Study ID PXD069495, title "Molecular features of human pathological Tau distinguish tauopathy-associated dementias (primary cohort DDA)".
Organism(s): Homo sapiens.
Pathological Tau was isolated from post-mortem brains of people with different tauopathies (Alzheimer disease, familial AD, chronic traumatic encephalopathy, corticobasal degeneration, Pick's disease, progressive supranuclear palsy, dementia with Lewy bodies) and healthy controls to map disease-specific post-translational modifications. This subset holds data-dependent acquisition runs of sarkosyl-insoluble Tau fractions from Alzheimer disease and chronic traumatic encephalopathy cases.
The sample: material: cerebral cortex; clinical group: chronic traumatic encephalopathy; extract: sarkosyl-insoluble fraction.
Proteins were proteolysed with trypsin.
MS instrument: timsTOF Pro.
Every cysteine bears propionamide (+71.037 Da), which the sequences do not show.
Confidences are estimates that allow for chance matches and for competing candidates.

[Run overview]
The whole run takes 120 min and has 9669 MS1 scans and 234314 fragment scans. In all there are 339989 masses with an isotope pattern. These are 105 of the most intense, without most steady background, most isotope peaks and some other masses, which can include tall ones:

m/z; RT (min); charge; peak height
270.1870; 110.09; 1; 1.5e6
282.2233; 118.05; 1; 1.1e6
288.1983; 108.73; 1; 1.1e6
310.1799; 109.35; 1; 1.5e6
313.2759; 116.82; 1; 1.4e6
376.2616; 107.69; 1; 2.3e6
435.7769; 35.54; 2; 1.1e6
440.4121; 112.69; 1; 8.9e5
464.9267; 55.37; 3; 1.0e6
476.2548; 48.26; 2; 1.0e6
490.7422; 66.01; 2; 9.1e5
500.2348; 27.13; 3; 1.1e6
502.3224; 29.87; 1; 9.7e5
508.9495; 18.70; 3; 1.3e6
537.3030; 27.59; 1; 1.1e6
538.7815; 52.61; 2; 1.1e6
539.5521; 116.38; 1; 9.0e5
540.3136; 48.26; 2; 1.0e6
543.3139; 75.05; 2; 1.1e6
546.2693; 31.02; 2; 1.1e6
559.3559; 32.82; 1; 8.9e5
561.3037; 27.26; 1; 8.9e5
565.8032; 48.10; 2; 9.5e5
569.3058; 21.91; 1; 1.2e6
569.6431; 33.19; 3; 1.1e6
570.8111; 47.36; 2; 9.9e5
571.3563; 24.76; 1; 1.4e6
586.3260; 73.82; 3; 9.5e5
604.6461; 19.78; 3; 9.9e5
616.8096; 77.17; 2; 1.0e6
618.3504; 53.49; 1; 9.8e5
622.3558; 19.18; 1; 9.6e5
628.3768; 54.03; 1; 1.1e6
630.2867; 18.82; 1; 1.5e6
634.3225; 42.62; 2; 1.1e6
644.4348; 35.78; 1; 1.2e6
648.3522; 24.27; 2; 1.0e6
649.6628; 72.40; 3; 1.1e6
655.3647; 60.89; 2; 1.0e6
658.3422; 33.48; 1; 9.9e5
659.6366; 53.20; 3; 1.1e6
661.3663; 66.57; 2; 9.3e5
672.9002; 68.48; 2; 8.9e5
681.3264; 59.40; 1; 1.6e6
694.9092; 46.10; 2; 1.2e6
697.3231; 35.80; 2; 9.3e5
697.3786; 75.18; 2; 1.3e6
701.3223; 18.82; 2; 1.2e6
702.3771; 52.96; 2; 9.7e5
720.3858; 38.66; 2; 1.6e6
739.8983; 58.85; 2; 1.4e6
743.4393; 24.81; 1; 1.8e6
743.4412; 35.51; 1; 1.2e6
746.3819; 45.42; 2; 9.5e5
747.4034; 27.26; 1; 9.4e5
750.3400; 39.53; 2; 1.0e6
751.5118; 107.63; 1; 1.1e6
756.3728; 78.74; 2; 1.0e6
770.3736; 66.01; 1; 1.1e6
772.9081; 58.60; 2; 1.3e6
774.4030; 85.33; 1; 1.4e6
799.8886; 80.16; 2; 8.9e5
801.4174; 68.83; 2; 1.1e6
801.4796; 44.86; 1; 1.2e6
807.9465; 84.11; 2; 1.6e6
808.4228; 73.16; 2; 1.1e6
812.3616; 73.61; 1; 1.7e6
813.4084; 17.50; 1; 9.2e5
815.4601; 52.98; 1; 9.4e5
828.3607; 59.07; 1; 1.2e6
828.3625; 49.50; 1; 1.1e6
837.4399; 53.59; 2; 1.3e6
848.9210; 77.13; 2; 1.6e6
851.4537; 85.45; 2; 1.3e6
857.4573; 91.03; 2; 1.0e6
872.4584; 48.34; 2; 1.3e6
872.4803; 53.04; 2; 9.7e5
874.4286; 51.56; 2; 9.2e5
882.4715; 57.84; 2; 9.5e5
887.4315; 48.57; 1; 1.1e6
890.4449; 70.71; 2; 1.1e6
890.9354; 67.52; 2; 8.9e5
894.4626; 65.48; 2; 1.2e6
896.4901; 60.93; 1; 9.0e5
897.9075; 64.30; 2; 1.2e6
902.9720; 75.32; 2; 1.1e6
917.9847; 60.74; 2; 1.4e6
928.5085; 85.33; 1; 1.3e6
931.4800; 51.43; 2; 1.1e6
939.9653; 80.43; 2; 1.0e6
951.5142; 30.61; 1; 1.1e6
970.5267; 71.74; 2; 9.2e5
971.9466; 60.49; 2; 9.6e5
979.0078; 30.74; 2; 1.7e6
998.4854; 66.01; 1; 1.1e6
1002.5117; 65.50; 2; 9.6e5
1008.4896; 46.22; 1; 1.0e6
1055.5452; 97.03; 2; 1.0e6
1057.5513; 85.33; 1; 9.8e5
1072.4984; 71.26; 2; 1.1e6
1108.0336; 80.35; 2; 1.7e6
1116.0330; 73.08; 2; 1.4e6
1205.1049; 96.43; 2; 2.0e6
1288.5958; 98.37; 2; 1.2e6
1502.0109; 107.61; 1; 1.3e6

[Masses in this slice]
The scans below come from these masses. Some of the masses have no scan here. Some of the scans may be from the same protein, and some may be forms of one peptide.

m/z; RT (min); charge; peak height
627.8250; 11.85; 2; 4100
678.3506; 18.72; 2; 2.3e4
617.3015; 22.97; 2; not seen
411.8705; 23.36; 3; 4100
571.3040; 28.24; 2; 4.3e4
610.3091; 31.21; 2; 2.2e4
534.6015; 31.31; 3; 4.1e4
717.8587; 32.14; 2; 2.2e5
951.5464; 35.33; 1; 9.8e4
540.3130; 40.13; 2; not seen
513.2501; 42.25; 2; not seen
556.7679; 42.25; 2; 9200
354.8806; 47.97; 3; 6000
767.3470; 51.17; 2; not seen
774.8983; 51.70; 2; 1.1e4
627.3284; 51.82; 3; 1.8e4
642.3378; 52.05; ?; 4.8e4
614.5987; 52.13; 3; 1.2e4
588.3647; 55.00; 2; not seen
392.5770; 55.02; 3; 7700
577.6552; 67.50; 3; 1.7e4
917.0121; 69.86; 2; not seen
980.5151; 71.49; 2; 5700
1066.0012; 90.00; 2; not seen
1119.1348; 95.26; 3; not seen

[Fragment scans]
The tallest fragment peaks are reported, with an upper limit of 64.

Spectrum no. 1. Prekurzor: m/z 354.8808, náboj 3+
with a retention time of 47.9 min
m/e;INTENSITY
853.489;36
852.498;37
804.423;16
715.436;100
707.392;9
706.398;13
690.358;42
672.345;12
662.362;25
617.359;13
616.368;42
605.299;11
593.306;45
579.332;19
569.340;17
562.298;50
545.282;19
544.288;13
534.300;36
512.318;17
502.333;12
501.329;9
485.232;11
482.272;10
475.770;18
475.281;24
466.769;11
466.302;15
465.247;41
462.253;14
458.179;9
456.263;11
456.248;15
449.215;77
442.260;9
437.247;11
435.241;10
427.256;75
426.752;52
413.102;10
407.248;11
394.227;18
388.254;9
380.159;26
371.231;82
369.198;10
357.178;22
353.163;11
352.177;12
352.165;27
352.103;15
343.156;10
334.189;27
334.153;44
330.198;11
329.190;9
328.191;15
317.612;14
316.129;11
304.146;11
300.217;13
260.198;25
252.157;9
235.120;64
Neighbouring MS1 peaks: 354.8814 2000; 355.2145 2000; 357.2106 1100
Sequences that fit:
  LPHVDIQLK: 99%
Fragment annotation:
260.198 y2+
388.254 y3+
616.368 y5+
715.436 y6+
852.498 y7+
426.752 y7++
475.281 y8++
562.298 b5+
371.231 y3-NH3+
466.769 y8-NH3++
330.198 b3-H2O+
544.288 b5-H2O+
329.190 b6-H2O++
334.189 internal PHV
352.165 internal HVD
357.178 internal DIQ
449.215 internal PHVD
456.248 internal VDIQ
465.247 internal HVDI
690.358 internal PHVDIQ

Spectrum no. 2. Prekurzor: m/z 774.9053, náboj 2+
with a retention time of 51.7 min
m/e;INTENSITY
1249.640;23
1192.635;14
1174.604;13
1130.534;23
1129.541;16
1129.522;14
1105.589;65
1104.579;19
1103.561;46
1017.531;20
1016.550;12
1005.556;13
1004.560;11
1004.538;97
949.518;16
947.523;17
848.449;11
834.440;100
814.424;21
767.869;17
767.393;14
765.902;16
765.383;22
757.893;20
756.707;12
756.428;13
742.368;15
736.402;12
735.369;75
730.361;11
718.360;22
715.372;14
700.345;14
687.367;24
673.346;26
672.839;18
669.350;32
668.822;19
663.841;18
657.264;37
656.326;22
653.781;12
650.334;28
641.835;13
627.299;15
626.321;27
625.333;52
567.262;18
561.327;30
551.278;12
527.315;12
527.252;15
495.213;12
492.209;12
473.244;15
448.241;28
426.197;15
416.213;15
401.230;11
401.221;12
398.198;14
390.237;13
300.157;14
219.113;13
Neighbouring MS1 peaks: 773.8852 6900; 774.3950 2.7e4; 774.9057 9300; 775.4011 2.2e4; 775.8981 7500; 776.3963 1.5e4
Sequences that fit:
  IGEGSTGIVCIATEK: 99%
Fragment annotation:
448.241 y4+
561.327 y5+
735.369 y6+
834.440 y7+
947.523 y8+
1004.538 y9+
1105.589 y10+
1192.635 y11+
1249.640 y12+
625.333 y12++
718.360 y14++
300.157 b3+
715.372 b8+
814.424 b9+
1174.604 y11-H2O+
426.197 b5-H2O+
527.252 b6-H2O+
687.367 a8+
765.902 parent-H2O++

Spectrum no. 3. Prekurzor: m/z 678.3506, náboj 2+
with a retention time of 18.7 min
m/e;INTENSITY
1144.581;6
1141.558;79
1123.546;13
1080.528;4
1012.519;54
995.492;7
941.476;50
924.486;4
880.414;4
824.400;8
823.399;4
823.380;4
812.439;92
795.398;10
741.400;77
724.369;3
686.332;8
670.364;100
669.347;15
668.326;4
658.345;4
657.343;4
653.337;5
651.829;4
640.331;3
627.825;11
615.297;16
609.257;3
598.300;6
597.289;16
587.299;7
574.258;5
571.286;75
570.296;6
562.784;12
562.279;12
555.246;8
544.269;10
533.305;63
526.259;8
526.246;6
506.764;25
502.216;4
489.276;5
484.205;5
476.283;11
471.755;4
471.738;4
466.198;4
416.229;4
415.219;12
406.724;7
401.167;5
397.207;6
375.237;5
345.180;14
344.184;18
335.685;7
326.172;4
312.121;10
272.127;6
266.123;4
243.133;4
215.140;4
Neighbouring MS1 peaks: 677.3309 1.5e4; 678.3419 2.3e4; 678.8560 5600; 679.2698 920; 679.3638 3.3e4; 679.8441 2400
Sequences that fit:
  TIEAEAAHGTVTR: 99%
Fragment annotation:
375.237 y3+
476.283 y4+
533.305 y5+
670.364 y6+
335.685 y6++
741.400 y7+
812.439 y8+
406.724 y8++
941.476 y9+
1012.519 y10+
506.764 y10++
1141.558 y11+
571.286 y11++
627.825 y12++
215.140 b2+
344.184 b3+
415.219 b4+
544.269 b5+
615.297 b6+
686.332 b7+
823.399 b8+
880.414 b9+
1080.528 b11+
653.337 y6-NH3+
724.369 y7-NH3+
795.398 y8-NH3+
995.492 y10-NH3+
1123.546 y11-H2O+
562.279 y11-H2O++
326.172 b3-H2O+
397.207 b4-H2O+
526.246 b5-H2O+
597.289 b6-H2O+
668.326 b7-H2O+
658.345 a7+
669.347 parent-H2O++
243.133 internal IE
266.123 internal AHG
272.127 internal AEA
401.167 internal EAEA
562.784 y11-H2O++ iso1

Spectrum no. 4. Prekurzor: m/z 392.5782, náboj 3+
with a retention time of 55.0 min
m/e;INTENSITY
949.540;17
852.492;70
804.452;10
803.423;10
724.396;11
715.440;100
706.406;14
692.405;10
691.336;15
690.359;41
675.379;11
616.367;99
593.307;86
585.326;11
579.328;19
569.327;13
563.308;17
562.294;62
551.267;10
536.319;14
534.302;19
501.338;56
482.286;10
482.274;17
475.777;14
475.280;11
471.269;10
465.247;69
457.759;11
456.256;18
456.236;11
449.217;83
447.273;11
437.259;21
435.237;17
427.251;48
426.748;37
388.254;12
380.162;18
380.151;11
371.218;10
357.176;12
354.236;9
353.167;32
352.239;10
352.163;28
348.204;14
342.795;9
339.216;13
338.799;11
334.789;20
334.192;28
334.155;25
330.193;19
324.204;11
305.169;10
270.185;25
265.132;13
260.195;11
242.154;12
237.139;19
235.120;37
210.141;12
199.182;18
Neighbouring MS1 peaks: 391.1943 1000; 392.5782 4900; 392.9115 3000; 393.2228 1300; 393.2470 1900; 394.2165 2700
Against scan 1, the neutral mass is about 113.09 Da heavier. Shared peaks include scan 1's y2+, y3+, y5+, y6+, y7+, y7++ and y8++. Shifted by that mass: scan 1's b5+ to 675.379 (b6+ here).
Sequences that fit:
  ILPHVDIQLK: 99%
Fragment annotation:
260.195 y2+
388.254 y3+
501.338 y4+
616.367 y5+
715.440 y6+
852.492 y7+
426.748 y7++
949.540 y8+
475.280 y8++
675.379 b6+
199.182 a2+
348.204 internal LPH
352.163 internal HVD
357.176 internal DIQ
447.273 internal LPHV
465.247 internal HVDI
562.294 internal PHVDI
690.359 internal PHVDIQ

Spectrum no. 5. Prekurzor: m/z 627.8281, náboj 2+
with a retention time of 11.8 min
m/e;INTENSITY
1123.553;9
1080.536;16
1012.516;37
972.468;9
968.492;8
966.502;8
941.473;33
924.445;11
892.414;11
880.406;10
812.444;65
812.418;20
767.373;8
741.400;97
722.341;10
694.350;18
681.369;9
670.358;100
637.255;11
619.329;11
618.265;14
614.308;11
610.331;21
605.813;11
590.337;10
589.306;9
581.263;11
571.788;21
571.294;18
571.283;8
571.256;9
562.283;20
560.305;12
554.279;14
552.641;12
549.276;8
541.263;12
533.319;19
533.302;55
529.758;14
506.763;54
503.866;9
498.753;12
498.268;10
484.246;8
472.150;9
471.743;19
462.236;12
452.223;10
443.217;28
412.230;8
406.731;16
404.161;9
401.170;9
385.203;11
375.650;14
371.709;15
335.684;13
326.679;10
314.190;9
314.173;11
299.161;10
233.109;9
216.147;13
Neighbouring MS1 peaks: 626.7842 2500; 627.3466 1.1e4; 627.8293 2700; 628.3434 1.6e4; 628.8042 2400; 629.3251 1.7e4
Relative to scan 3, this peptide measures about 101.05 Da lighter. Shared peaks include that scan's y6+, y6++, y7+, y8+, y9+, y10+, y10++ and y11++. Moved by the same mass: scan 3's b4+ to 314.173 (b3+ here), b5+ to 443.217 (b4+ here), b8+ to 722.341 (b7+ here).
Sequences that fit:
  IEAEAAHGTVTR: 99%
Fragment annotation:
533.302 y5+
670.358 y6+
335.684 y6++
741.400 y7+
812.444 y8+
941.473 y9+
1012.516 y10+
506.763 y10++
571.283 y11++
314.173 b3+
443.217 b4+
722.341 b7+
880.406 b9+
1080.536 b11+
326.679 y6-H2O++
924.445 y9-NH3+
462.236 y9-H2O++
1123.553 y11-H2O+
562.283 y11-H2O++
694.350 a7+

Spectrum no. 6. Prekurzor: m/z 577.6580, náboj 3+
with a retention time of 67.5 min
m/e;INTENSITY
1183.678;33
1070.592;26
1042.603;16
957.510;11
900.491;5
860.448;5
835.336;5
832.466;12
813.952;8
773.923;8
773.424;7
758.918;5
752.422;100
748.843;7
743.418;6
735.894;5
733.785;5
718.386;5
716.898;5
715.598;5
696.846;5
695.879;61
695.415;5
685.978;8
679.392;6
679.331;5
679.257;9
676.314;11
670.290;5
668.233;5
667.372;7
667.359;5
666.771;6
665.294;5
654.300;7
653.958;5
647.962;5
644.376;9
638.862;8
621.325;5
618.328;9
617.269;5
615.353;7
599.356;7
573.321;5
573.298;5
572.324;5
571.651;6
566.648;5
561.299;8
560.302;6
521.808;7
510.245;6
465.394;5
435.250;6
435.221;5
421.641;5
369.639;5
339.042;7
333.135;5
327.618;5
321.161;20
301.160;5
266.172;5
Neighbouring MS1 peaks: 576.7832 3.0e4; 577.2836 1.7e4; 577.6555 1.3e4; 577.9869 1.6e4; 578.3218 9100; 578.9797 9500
Sequences that fit:
  NILGGTVFREPIICK: 99%
Fragment annotation:
321.161 y2+
644.376 y5+
773.424 y6+
638.862 y10++
667.372 y11++
695.879 y12++
752.422 y13++
743.418 y13-H2O++
571.651 parent-H2O+++

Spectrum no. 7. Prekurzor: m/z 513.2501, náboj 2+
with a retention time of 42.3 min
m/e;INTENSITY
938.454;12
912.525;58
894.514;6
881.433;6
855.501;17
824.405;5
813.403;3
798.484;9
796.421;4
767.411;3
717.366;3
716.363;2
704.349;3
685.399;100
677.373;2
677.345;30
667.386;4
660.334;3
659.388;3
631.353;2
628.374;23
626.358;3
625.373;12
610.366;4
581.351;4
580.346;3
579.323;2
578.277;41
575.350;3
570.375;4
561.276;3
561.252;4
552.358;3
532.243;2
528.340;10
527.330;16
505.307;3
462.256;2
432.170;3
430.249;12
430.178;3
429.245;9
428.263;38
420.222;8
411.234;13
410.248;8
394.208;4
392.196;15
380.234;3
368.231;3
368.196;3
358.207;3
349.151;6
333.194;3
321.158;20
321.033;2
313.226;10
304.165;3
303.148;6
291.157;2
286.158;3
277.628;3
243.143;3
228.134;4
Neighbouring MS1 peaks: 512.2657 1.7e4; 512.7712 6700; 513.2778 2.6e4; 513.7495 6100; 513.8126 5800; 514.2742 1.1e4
Sequences that fit:
  SGGFVWACK: 99%
Fragment annotation:
321.158 y2+
392.196 y3+
578.277 y4+
677.345 y5+
824.405 y6+
881.433 y7+
938.454 y8+
349.151 b4+
303.148 y2-H2O+
561.252 y4-NH3+
304.165 internal GFV
432.170 internal WAC

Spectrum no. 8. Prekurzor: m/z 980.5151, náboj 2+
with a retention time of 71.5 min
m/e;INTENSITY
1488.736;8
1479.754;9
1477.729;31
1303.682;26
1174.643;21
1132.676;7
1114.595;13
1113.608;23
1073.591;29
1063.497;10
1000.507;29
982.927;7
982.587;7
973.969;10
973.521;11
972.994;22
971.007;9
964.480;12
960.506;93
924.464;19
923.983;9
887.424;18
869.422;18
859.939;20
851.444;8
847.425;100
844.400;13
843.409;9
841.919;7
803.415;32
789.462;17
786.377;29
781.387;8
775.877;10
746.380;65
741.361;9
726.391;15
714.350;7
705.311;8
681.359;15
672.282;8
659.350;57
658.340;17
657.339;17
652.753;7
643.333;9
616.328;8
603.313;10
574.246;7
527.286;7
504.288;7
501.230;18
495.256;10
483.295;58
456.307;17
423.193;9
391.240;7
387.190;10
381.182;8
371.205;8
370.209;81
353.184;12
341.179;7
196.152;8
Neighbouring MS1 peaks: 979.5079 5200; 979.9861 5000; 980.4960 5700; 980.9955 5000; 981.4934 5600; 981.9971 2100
Sequences that fit:
  IQQICETILTSGENLAR: 99%
Fragment annotation:
659.350 y6+
746.380 y7+
847.425 y8+
960.506 y9+
1073.591 y10+
1174.643 y11+
1303.682 y12+
1477.729 y13+
859.939 y15++
923.983 y16++
370.209 b3+
483.295 b4+
657.339 b5+
786.377 b6+
887.424 b7+
1000.507 b8+
1113.608 b9+
643.333 y12-H2O++
851.444 y15-NH3++
353.184 b3-NH3+
869.422 b7-H2O+

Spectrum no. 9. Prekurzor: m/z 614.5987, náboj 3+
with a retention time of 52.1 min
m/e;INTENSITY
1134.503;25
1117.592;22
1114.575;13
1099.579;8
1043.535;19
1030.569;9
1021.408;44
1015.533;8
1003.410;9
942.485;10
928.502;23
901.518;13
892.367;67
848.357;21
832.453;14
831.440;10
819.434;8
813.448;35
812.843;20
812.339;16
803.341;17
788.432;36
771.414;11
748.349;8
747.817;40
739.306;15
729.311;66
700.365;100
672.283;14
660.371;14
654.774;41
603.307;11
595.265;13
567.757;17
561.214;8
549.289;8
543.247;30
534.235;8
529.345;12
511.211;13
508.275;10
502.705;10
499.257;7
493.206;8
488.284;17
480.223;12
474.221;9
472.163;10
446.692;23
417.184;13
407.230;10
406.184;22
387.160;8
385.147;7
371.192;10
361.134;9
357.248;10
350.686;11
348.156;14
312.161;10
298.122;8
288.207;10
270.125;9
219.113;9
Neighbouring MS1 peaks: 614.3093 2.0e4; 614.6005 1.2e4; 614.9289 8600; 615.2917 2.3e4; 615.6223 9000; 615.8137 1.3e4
Sequences that fit:
  FAEWCLEYGEHGCR: 99%
Fragment annotation:
406.184 y3+
543.247 y4+
672.283 y5+
729.311 y6+
892.367 y7+
446.692 y7++
1021.408 y8+
511.211 y8++
1134.503 y9+
567.757 y9++
654.774 y10++
747.817 y11++
812.339 y12++
219.113 b2+
348.156 b3+
534.235 b4+
1003.410 y8-H2O+
502.705 y8-NH3++
739.306 y11-NH3++
361.134 internal WC
417.184 internal CLE
561.214 internal AEWC
812.843 y12++ iso1

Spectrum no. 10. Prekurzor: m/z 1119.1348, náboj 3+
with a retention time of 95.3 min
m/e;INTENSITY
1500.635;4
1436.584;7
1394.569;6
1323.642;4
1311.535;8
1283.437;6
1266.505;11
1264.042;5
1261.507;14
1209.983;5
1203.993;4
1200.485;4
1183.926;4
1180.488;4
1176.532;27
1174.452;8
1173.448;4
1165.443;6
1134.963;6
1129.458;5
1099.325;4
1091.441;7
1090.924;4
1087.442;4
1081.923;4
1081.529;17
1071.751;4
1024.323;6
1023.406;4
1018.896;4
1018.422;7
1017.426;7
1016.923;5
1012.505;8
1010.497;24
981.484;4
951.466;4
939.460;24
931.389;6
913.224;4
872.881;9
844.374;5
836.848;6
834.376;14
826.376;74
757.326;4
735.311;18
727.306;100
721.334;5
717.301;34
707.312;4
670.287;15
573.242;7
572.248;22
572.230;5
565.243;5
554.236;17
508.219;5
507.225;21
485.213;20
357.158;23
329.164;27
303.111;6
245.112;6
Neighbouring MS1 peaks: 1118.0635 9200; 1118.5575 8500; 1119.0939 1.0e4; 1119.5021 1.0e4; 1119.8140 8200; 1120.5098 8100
Sequences that fit:
  [Acetyl]-AGWQSYVDNLM[Oxidation]CDGCCQEAAIVGYCDAK: 99%
Fragment annotation:
507.225 y4+
670.287 y5+
727.306 y6+
826.376 y7+
939.460 y8+
1010.497 y9+
1081.529 y10+
1016.923 y17++
1203.993 y20++
1261.507 y21++
357.158 b3+
485.213 b4+
572.248 b5+
735.311 b6+
834.376 b7+
1176.532 b10+
245.112 y4-H2O++
1081.923 y18-NH3++
554.236 b5-H2O+
717.301 b6-H2O+
931.389 b8-H2O+
329.164 a3+
707.312 a6+
303.111 internal CQ
565.243 internal WQSY
1017.426 y17++ iso1

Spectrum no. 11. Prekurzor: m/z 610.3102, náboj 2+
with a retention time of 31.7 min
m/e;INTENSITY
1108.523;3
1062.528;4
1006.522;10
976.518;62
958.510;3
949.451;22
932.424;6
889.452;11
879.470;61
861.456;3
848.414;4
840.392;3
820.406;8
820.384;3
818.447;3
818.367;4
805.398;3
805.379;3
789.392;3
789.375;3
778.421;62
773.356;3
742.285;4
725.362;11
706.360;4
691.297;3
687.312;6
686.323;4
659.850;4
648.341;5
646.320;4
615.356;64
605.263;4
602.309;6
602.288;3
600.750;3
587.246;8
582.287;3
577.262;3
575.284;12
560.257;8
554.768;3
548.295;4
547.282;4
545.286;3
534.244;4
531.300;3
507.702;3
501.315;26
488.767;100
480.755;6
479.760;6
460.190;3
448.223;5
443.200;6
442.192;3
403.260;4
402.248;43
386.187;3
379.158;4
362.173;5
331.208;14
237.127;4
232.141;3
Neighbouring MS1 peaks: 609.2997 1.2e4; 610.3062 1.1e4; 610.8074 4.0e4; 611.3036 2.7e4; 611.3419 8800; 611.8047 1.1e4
Sequences that fit:
  GGEPTYNVAVGR: 99%
Fragment annotation:
232.141 y2+
331.208 y3+
402.248 y4+
501.315 y5+
615.356 y6+
778.421 y7+
879.470 y8+
976.518 y9+
488.767 y9++
442.192 b5+
605.263 b6+
818.367 b8+
861.456 y8-H2O+
958.510 y9-H2O+
479.760 y9-H2O++
587.246 b6-H2O+
577.262 a6+
362.173 internal PTY
575.284 internal PTYNV
646.320 internal PTYNVA

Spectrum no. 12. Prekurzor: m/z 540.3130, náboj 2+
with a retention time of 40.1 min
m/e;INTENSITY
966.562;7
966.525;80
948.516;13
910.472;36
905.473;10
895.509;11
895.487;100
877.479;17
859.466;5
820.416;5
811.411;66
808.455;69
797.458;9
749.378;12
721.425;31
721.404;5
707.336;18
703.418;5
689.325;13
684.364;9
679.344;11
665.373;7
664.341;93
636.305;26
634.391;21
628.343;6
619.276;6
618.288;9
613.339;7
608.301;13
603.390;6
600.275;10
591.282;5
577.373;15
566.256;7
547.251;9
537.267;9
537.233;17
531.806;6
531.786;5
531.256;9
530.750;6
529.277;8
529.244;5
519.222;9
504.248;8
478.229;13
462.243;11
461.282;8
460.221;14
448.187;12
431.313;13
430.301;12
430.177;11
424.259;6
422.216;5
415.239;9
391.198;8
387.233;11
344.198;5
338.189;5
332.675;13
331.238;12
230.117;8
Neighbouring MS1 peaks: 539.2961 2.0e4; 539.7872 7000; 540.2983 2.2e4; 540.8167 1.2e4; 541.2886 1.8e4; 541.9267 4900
Sequences that fit:
  IASSSGFVAIK: 99%
Fragment annotation:
331.238 y3+
430.301 y4+
577.373 y5+
634.391 y6+
721.425 y7+
808.455 y8+
895.487 y9+
966.525 y10+
749.378 b8+
820.416 b9+
703.418 y7-H2O+
877.479 y9-H2O+
948.516 y10-H2O+
391.198 internal SGFV

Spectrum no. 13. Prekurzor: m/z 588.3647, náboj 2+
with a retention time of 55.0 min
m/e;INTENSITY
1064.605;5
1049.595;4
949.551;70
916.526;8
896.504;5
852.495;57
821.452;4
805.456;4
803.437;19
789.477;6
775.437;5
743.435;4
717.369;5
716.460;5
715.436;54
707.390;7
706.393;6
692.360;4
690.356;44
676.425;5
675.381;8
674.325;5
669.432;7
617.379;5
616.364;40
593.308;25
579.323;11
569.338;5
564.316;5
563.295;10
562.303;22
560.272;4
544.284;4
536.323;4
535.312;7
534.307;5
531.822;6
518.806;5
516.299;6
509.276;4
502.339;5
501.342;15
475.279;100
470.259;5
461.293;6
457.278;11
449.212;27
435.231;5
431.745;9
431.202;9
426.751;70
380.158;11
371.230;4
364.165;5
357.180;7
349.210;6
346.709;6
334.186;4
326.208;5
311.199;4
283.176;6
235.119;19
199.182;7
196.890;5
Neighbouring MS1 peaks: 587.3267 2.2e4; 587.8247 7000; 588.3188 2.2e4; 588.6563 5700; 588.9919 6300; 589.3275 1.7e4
Same neutral mass as scan 4, at another charge and at about the same time. The peaks in common include that scan's b6+, y4+, y5+, y6+, y7+, y7++, y8+ and y8++.
Sequences that fit:
  ILPHVDIQLK: 99%
Fragment annotation:
501.342 y4+
616.364 y5+
715.436 y6+
852.495 y7+
426.751 y7++
949.551 y8+
475.279 y8++
531.822 y9++
461.293 b4+
675.381 b6+
916.526 b8+
371.230 y3-NH3+
349.210 y6-H2O++
199.182 a2+
235.119 internal PH
334.186 internal PHV
357.180 internal DIQ
449.212 internal PHVD
470.259 internal DIQL
562.303 internal PHVDI
690.356 internal PHVDIQ

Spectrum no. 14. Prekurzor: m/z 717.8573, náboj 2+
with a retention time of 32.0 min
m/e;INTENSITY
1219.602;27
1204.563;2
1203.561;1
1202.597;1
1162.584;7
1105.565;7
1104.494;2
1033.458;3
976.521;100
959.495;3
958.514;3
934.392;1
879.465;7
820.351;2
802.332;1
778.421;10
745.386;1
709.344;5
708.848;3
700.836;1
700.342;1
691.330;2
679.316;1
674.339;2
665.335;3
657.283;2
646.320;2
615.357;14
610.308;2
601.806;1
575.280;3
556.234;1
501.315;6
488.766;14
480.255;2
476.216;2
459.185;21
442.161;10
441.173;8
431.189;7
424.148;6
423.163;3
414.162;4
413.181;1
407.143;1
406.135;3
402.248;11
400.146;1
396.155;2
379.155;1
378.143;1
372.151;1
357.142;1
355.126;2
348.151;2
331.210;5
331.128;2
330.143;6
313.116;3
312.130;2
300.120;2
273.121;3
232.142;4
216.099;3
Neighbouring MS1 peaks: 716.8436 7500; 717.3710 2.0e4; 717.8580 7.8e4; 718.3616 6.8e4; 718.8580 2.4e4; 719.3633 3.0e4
Against scan 11, the neutral mass is about 215.09 Da heavier. The peaks in common include that scan's y3+, y4+, y5+, y6+, y7+, y8+, y9+ and y9++. Moved by the same mass: scan 11's b5+ to 657.283 (b7+ here), b6+ to 820.351 (b8+ here), b8+ to 1033.458 (b10+ here).
Sequences that fit:
  SQGGEPTYNVAVGR: 99%
Fragment annotation:
232.142 y2+
331.210 y3+
402.248 y4+
501.315 y5+
615.357 y6+
778.421 y7+
879.465 y8+
976.521 y9+
488.766 y9++
1105.565 y10+
1162.584 y11+
1219.602 y12+
610.308 y12++
674.339 y13++
216.099 b2+
273.121 b3+
330.143 b4+
459.185 b5+
556.234 b6+
657.283 b7+
820.351 b8+
934.392 b9+
1033.458 b10+
1104.494 b11+
1203.561 b12+
958.514 y9-H2O+
959.495 y9-NH3+
480.255 y9-NH3++
1202.597 y12-NH3+
601.806 y12-NH3++
665.335 y13-H2O++
312.130 b4-H2O+
313.116 b4-NH3+
441.173 b5-H2O+
442.161 b5-NH3+
802.332 b8-H2O+
431.189 a5+
708.848 parent-H2O++
709.344 parent-NH3++
372.151 internal QGGE
476.216 internal PTYN
575.280 internal PTYNV
646.320 internal PTYNVA
1204.563 b12+ iso1

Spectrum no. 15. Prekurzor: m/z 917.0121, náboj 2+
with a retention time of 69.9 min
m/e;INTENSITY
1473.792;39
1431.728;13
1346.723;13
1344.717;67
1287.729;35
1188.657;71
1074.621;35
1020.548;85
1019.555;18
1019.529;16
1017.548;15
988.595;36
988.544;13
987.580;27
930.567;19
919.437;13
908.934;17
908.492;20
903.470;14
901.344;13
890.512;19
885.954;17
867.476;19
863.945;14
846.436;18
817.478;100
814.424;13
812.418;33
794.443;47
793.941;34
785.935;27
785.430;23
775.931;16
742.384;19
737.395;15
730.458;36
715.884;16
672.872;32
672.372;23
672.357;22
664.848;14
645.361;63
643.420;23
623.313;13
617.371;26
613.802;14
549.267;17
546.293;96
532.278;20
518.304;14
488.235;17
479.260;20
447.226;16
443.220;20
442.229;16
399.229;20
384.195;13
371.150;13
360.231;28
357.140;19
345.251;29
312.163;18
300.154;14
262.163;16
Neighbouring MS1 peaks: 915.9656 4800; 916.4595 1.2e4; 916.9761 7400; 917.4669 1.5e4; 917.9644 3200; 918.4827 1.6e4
Sequences that fit:
  VFLGEVNSGISSAQVVVK: 99%
Fragment annotation:
345.251 y3+
643.420 y6+
730.458 y7+
817.478 y8+
930.567 y9+
987.580 y10+
1074.621 y11+
1188.657 y12+
1287.729 y13+
1473.792 y15+
737.395 y15++
793.941 y16++
867.476 y17++
360.231 b3+
546.293 b5+
645.361 b6+
846.436 b8+
903.470 b9+
785.430 y16-NH3++
742.384 b7-NH3+
617.371 a6+
908.492 parent-NH3++
300.154 internal LGE
447.226 internal FLGE
785.935 y16-NH3++ iso1
794.443 y16++ iso1

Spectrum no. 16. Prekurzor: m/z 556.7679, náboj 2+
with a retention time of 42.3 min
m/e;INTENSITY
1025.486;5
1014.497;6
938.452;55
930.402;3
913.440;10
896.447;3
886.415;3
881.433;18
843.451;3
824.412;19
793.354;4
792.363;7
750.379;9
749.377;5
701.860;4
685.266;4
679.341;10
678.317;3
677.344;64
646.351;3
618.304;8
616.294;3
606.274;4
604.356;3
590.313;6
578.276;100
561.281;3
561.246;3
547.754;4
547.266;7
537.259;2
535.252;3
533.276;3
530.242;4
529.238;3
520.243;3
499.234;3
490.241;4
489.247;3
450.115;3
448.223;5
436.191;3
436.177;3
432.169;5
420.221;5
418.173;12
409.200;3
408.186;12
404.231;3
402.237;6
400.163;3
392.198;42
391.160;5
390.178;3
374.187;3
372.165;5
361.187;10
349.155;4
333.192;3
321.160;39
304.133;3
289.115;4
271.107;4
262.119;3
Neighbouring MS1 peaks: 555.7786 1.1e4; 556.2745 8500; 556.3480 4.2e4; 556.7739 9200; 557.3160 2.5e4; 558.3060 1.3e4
Against scan 7, this peptide measures about 87.04 Da heavier. Recurring here: scan 7's y2+, y3+, y4+, y5+, y6+, y7+ and y8+. Shifted by that mass: that scan's b4+ to 436.177 (b5+ here).
Sequences that fit:
  SSGGFVWACK: 99%
Fragment annotation:
321.160 y2+
392.198 y3+
578.276 y4+
677.344 y5+
824.412 y6+
881.433 y7+
938.452 y8+
1025.486 y9+
289.115 b4+
436.177 b5+
535.252 b6+
792.363 b8+
304.133 y2-NH3+
374.187 y3-H2O+
561.246 y4-NH3+
271.107 b4-H2O+
418.173 b5-H2O+
408.186 a5+
547.754 parent-H2O++
262.119 internal GGF
361.187 internal GGFV
432.169 internal WAC
490.241 internal GFVW

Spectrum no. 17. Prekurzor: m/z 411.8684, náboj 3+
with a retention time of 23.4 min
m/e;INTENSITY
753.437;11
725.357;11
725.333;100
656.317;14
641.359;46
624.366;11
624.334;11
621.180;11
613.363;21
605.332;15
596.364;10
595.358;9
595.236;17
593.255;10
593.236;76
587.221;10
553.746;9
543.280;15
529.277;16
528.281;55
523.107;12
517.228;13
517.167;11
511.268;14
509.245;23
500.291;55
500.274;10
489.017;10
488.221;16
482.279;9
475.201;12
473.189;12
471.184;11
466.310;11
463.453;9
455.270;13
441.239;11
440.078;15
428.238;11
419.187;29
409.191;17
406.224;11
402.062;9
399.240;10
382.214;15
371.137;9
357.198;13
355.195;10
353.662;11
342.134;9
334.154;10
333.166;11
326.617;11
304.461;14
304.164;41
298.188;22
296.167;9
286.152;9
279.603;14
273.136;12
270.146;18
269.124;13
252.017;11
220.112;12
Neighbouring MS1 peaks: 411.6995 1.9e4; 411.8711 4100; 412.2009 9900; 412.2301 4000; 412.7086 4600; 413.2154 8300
Sequences that fit:
  ERLELCDER: 99%
Fragment annotation:
304.164 y2+
419.187 y3+
593.236 y4+
353.662 y5++
286.152 b2+
399.240 b3+
528.281 b4+
641.359 b5+
269.124 b2-NH3+
382.214 b3-NH3+
624.334 b5-NH3+

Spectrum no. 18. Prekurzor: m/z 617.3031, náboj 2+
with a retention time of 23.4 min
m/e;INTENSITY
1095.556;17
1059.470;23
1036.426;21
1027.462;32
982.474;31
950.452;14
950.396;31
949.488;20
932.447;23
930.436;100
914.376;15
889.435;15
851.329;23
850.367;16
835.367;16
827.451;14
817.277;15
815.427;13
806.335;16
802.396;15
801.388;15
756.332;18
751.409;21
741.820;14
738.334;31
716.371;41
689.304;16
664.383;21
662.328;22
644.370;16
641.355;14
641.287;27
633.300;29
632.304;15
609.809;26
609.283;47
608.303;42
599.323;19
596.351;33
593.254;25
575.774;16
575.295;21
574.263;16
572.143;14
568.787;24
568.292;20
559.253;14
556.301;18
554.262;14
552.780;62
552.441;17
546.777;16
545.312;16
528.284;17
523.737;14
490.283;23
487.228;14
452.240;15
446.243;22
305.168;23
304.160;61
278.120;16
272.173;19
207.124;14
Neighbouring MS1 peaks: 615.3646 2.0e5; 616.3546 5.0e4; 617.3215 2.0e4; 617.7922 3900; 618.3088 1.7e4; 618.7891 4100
The same neutral mass as scan 17, at another charge and at about the same time. Shared peaks include that scan's b4+, b5+ and y2+.
Sequences that fit:
  ERLELCDER: 95%
Fragment annotation:
304.160 y2+
835.367 y6+
552.780 y8++
528.284 b4+
641.355 b5+
930.436 b7+
1059.470 b8+
689.304 y5-NH3+
608.303 parent-H2O++

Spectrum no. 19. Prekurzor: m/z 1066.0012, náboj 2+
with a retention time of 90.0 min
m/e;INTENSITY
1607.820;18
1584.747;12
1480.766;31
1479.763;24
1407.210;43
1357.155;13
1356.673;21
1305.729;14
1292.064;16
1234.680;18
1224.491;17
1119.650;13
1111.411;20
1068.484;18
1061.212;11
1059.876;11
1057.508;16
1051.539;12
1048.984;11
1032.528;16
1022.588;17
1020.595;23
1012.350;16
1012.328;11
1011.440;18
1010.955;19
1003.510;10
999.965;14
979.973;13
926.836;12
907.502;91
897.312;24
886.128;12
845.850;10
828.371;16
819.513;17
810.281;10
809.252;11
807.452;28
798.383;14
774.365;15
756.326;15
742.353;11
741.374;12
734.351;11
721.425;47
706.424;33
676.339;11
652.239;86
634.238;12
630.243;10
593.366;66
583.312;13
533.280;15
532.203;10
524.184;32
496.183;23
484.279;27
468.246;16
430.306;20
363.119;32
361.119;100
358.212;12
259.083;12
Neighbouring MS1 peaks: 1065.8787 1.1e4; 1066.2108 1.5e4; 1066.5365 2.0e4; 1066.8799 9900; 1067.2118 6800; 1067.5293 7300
Sequences that fit:
  CDAYQCADVIWQYGLLK: 99%
Fragment annotation:
430.306 y4+
593.366 y5+
721.425 y6+
907.502 y7+
1020.595 y8+
1119.650 y9+
1234.680 y10+
1305.729 y11+
1479.763 y12+
1607.820 y13+
361.119 b3+
524.184 b4+
652.239 b5+
897.312 b7+
1012.350 b8+
1111.411 b9+
1224.491 b10+
634.238 b5-H2O+
809.252 b6-NH3+
496.183 a4+
1057.508 parent-NH3++
1480.766 y12+ iso1

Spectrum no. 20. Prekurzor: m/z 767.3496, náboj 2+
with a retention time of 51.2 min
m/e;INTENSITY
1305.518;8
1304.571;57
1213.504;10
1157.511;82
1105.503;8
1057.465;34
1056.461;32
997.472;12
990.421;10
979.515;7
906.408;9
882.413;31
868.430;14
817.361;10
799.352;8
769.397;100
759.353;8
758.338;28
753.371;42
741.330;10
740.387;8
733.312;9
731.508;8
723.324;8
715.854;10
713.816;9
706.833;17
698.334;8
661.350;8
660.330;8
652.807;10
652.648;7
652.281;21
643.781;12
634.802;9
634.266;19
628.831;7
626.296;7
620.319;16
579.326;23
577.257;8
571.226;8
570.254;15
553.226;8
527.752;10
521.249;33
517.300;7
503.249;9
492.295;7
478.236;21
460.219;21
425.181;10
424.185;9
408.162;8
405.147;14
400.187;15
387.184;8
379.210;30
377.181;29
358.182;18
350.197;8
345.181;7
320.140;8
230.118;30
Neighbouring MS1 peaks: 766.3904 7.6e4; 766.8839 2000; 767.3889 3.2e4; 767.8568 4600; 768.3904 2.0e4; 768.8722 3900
Sequences that fit:
  TQFTCECSIGFR: 99%
Fragment annotation:
379.210 y3+
492.295 y4+
579.326 y5+
753.371 y6+
882.413 y7+
1056.461 y8+
1157.511 y9+
1304.571 y10+
230.118 b2+
377.181 b3+
478.236 b4+
652.281 b5+
570.254 y9-H2O++
643.781 y10-H2O++
460.219 b4-H2O+
634.266 b5-H2O+
758.338 parent-H2O++
405.147 internal TCE
1057.465 y8+ iso1

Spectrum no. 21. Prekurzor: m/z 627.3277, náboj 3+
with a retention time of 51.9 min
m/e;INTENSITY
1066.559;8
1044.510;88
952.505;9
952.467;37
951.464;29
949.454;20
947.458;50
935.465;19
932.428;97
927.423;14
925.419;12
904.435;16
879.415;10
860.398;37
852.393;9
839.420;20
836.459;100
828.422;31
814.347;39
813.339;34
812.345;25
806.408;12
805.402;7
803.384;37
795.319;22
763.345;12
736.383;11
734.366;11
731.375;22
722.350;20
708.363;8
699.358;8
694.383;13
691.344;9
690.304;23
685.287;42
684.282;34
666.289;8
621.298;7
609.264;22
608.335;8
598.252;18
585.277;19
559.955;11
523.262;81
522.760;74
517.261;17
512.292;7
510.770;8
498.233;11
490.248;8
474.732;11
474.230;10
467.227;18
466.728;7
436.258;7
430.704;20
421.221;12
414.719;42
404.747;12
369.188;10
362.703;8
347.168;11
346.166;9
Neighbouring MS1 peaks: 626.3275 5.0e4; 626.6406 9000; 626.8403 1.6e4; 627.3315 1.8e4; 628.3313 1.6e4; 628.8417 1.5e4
Sequences that fit:
  KPTQGNPLPPQIFN[Deamidated]GDR: 75%
Fragment annotation:
347.168 y3+
609.264 y5+
722.350 y6+
947.458 y8+
474.230 y8++
1044.510 y9+
522.760 y9++
512.292 b5+
836.459 b8+
436.258 internal LPPQ
498.233 internal PTQGN
474.732 y8++ iso1
523.262 y9++ iso1

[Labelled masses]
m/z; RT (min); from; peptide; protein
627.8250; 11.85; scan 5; IEAEAAHGTVTR; IDH2
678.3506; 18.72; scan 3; TIEAEAAHGTVTR; IDH2
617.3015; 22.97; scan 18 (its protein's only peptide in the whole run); ERLELCDER; UQCRH (rests on one peptide)
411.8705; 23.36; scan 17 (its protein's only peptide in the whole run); ERLELCDER; UQCRH (rests on one peptide)
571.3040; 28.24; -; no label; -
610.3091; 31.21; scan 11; GGEPTYNVAVGR; PFN2
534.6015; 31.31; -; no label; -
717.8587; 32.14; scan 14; SQGGEPTYNVAVGR; PFN2
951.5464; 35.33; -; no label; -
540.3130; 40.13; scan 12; IASSSGFVAIK; SH3BGRL2
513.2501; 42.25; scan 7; SGGFVWACK; IDH2
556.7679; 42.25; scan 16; SSGGFVWACK; IDH2
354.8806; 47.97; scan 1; LPHVDIQLK; IDH2
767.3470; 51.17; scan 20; TQFTCECSIGFR; NID1
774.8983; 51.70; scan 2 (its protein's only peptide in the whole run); IGEGSTGIVCIATEK; PAK5 (rests on one peptide)
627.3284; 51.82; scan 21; KPTQGNPLPPQIFN[Deamidated]GDR (uncertain); SH3BGRL2, if the peptide is right
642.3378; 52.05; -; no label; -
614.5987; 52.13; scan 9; FAEWCLEYGEHGCR; LANCL1
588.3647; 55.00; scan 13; ILPHVDIQLK; IDH2
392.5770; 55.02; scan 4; ILPHVDIQLK; IDH2
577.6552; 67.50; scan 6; NILGGTVFREPIICK; IDH2
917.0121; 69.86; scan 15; VFLGEVNSGISSAQVVVK; AATK
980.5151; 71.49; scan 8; IQQICETILTSGENLAR; LANCL1
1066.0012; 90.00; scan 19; CDAYQCADVIWQYGLLK; LANCL1
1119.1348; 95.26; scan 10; [Acetyl]-AGWQSYVDNLM[Oxidation]CDGCCQEAAIVGYCDAK; PFN2

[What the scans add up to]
- Scans 1, 3, 4, 5, 6, 7, 13 and 16: 7 peptides of Isocitrate dehydrogenase [NADP], mitochondrial (IDH2, P48735). These scans cover residues 71-80, 141-155, 300-309 and 341-353 of its 452 residues.
- Scans 8, 9 and 19: 3 peptides of Glutathione S-transferase LANCL1 (LANCL1, O43813). These scans cover residues 179-195, 300-316 and 351-364 of its 399 residues.
- Scans 10, 11 and 14: 3 peptides of Profilin-2 (PFN2, P35080). These scans cover residues 2-29 and 92-105 of its 140 residues.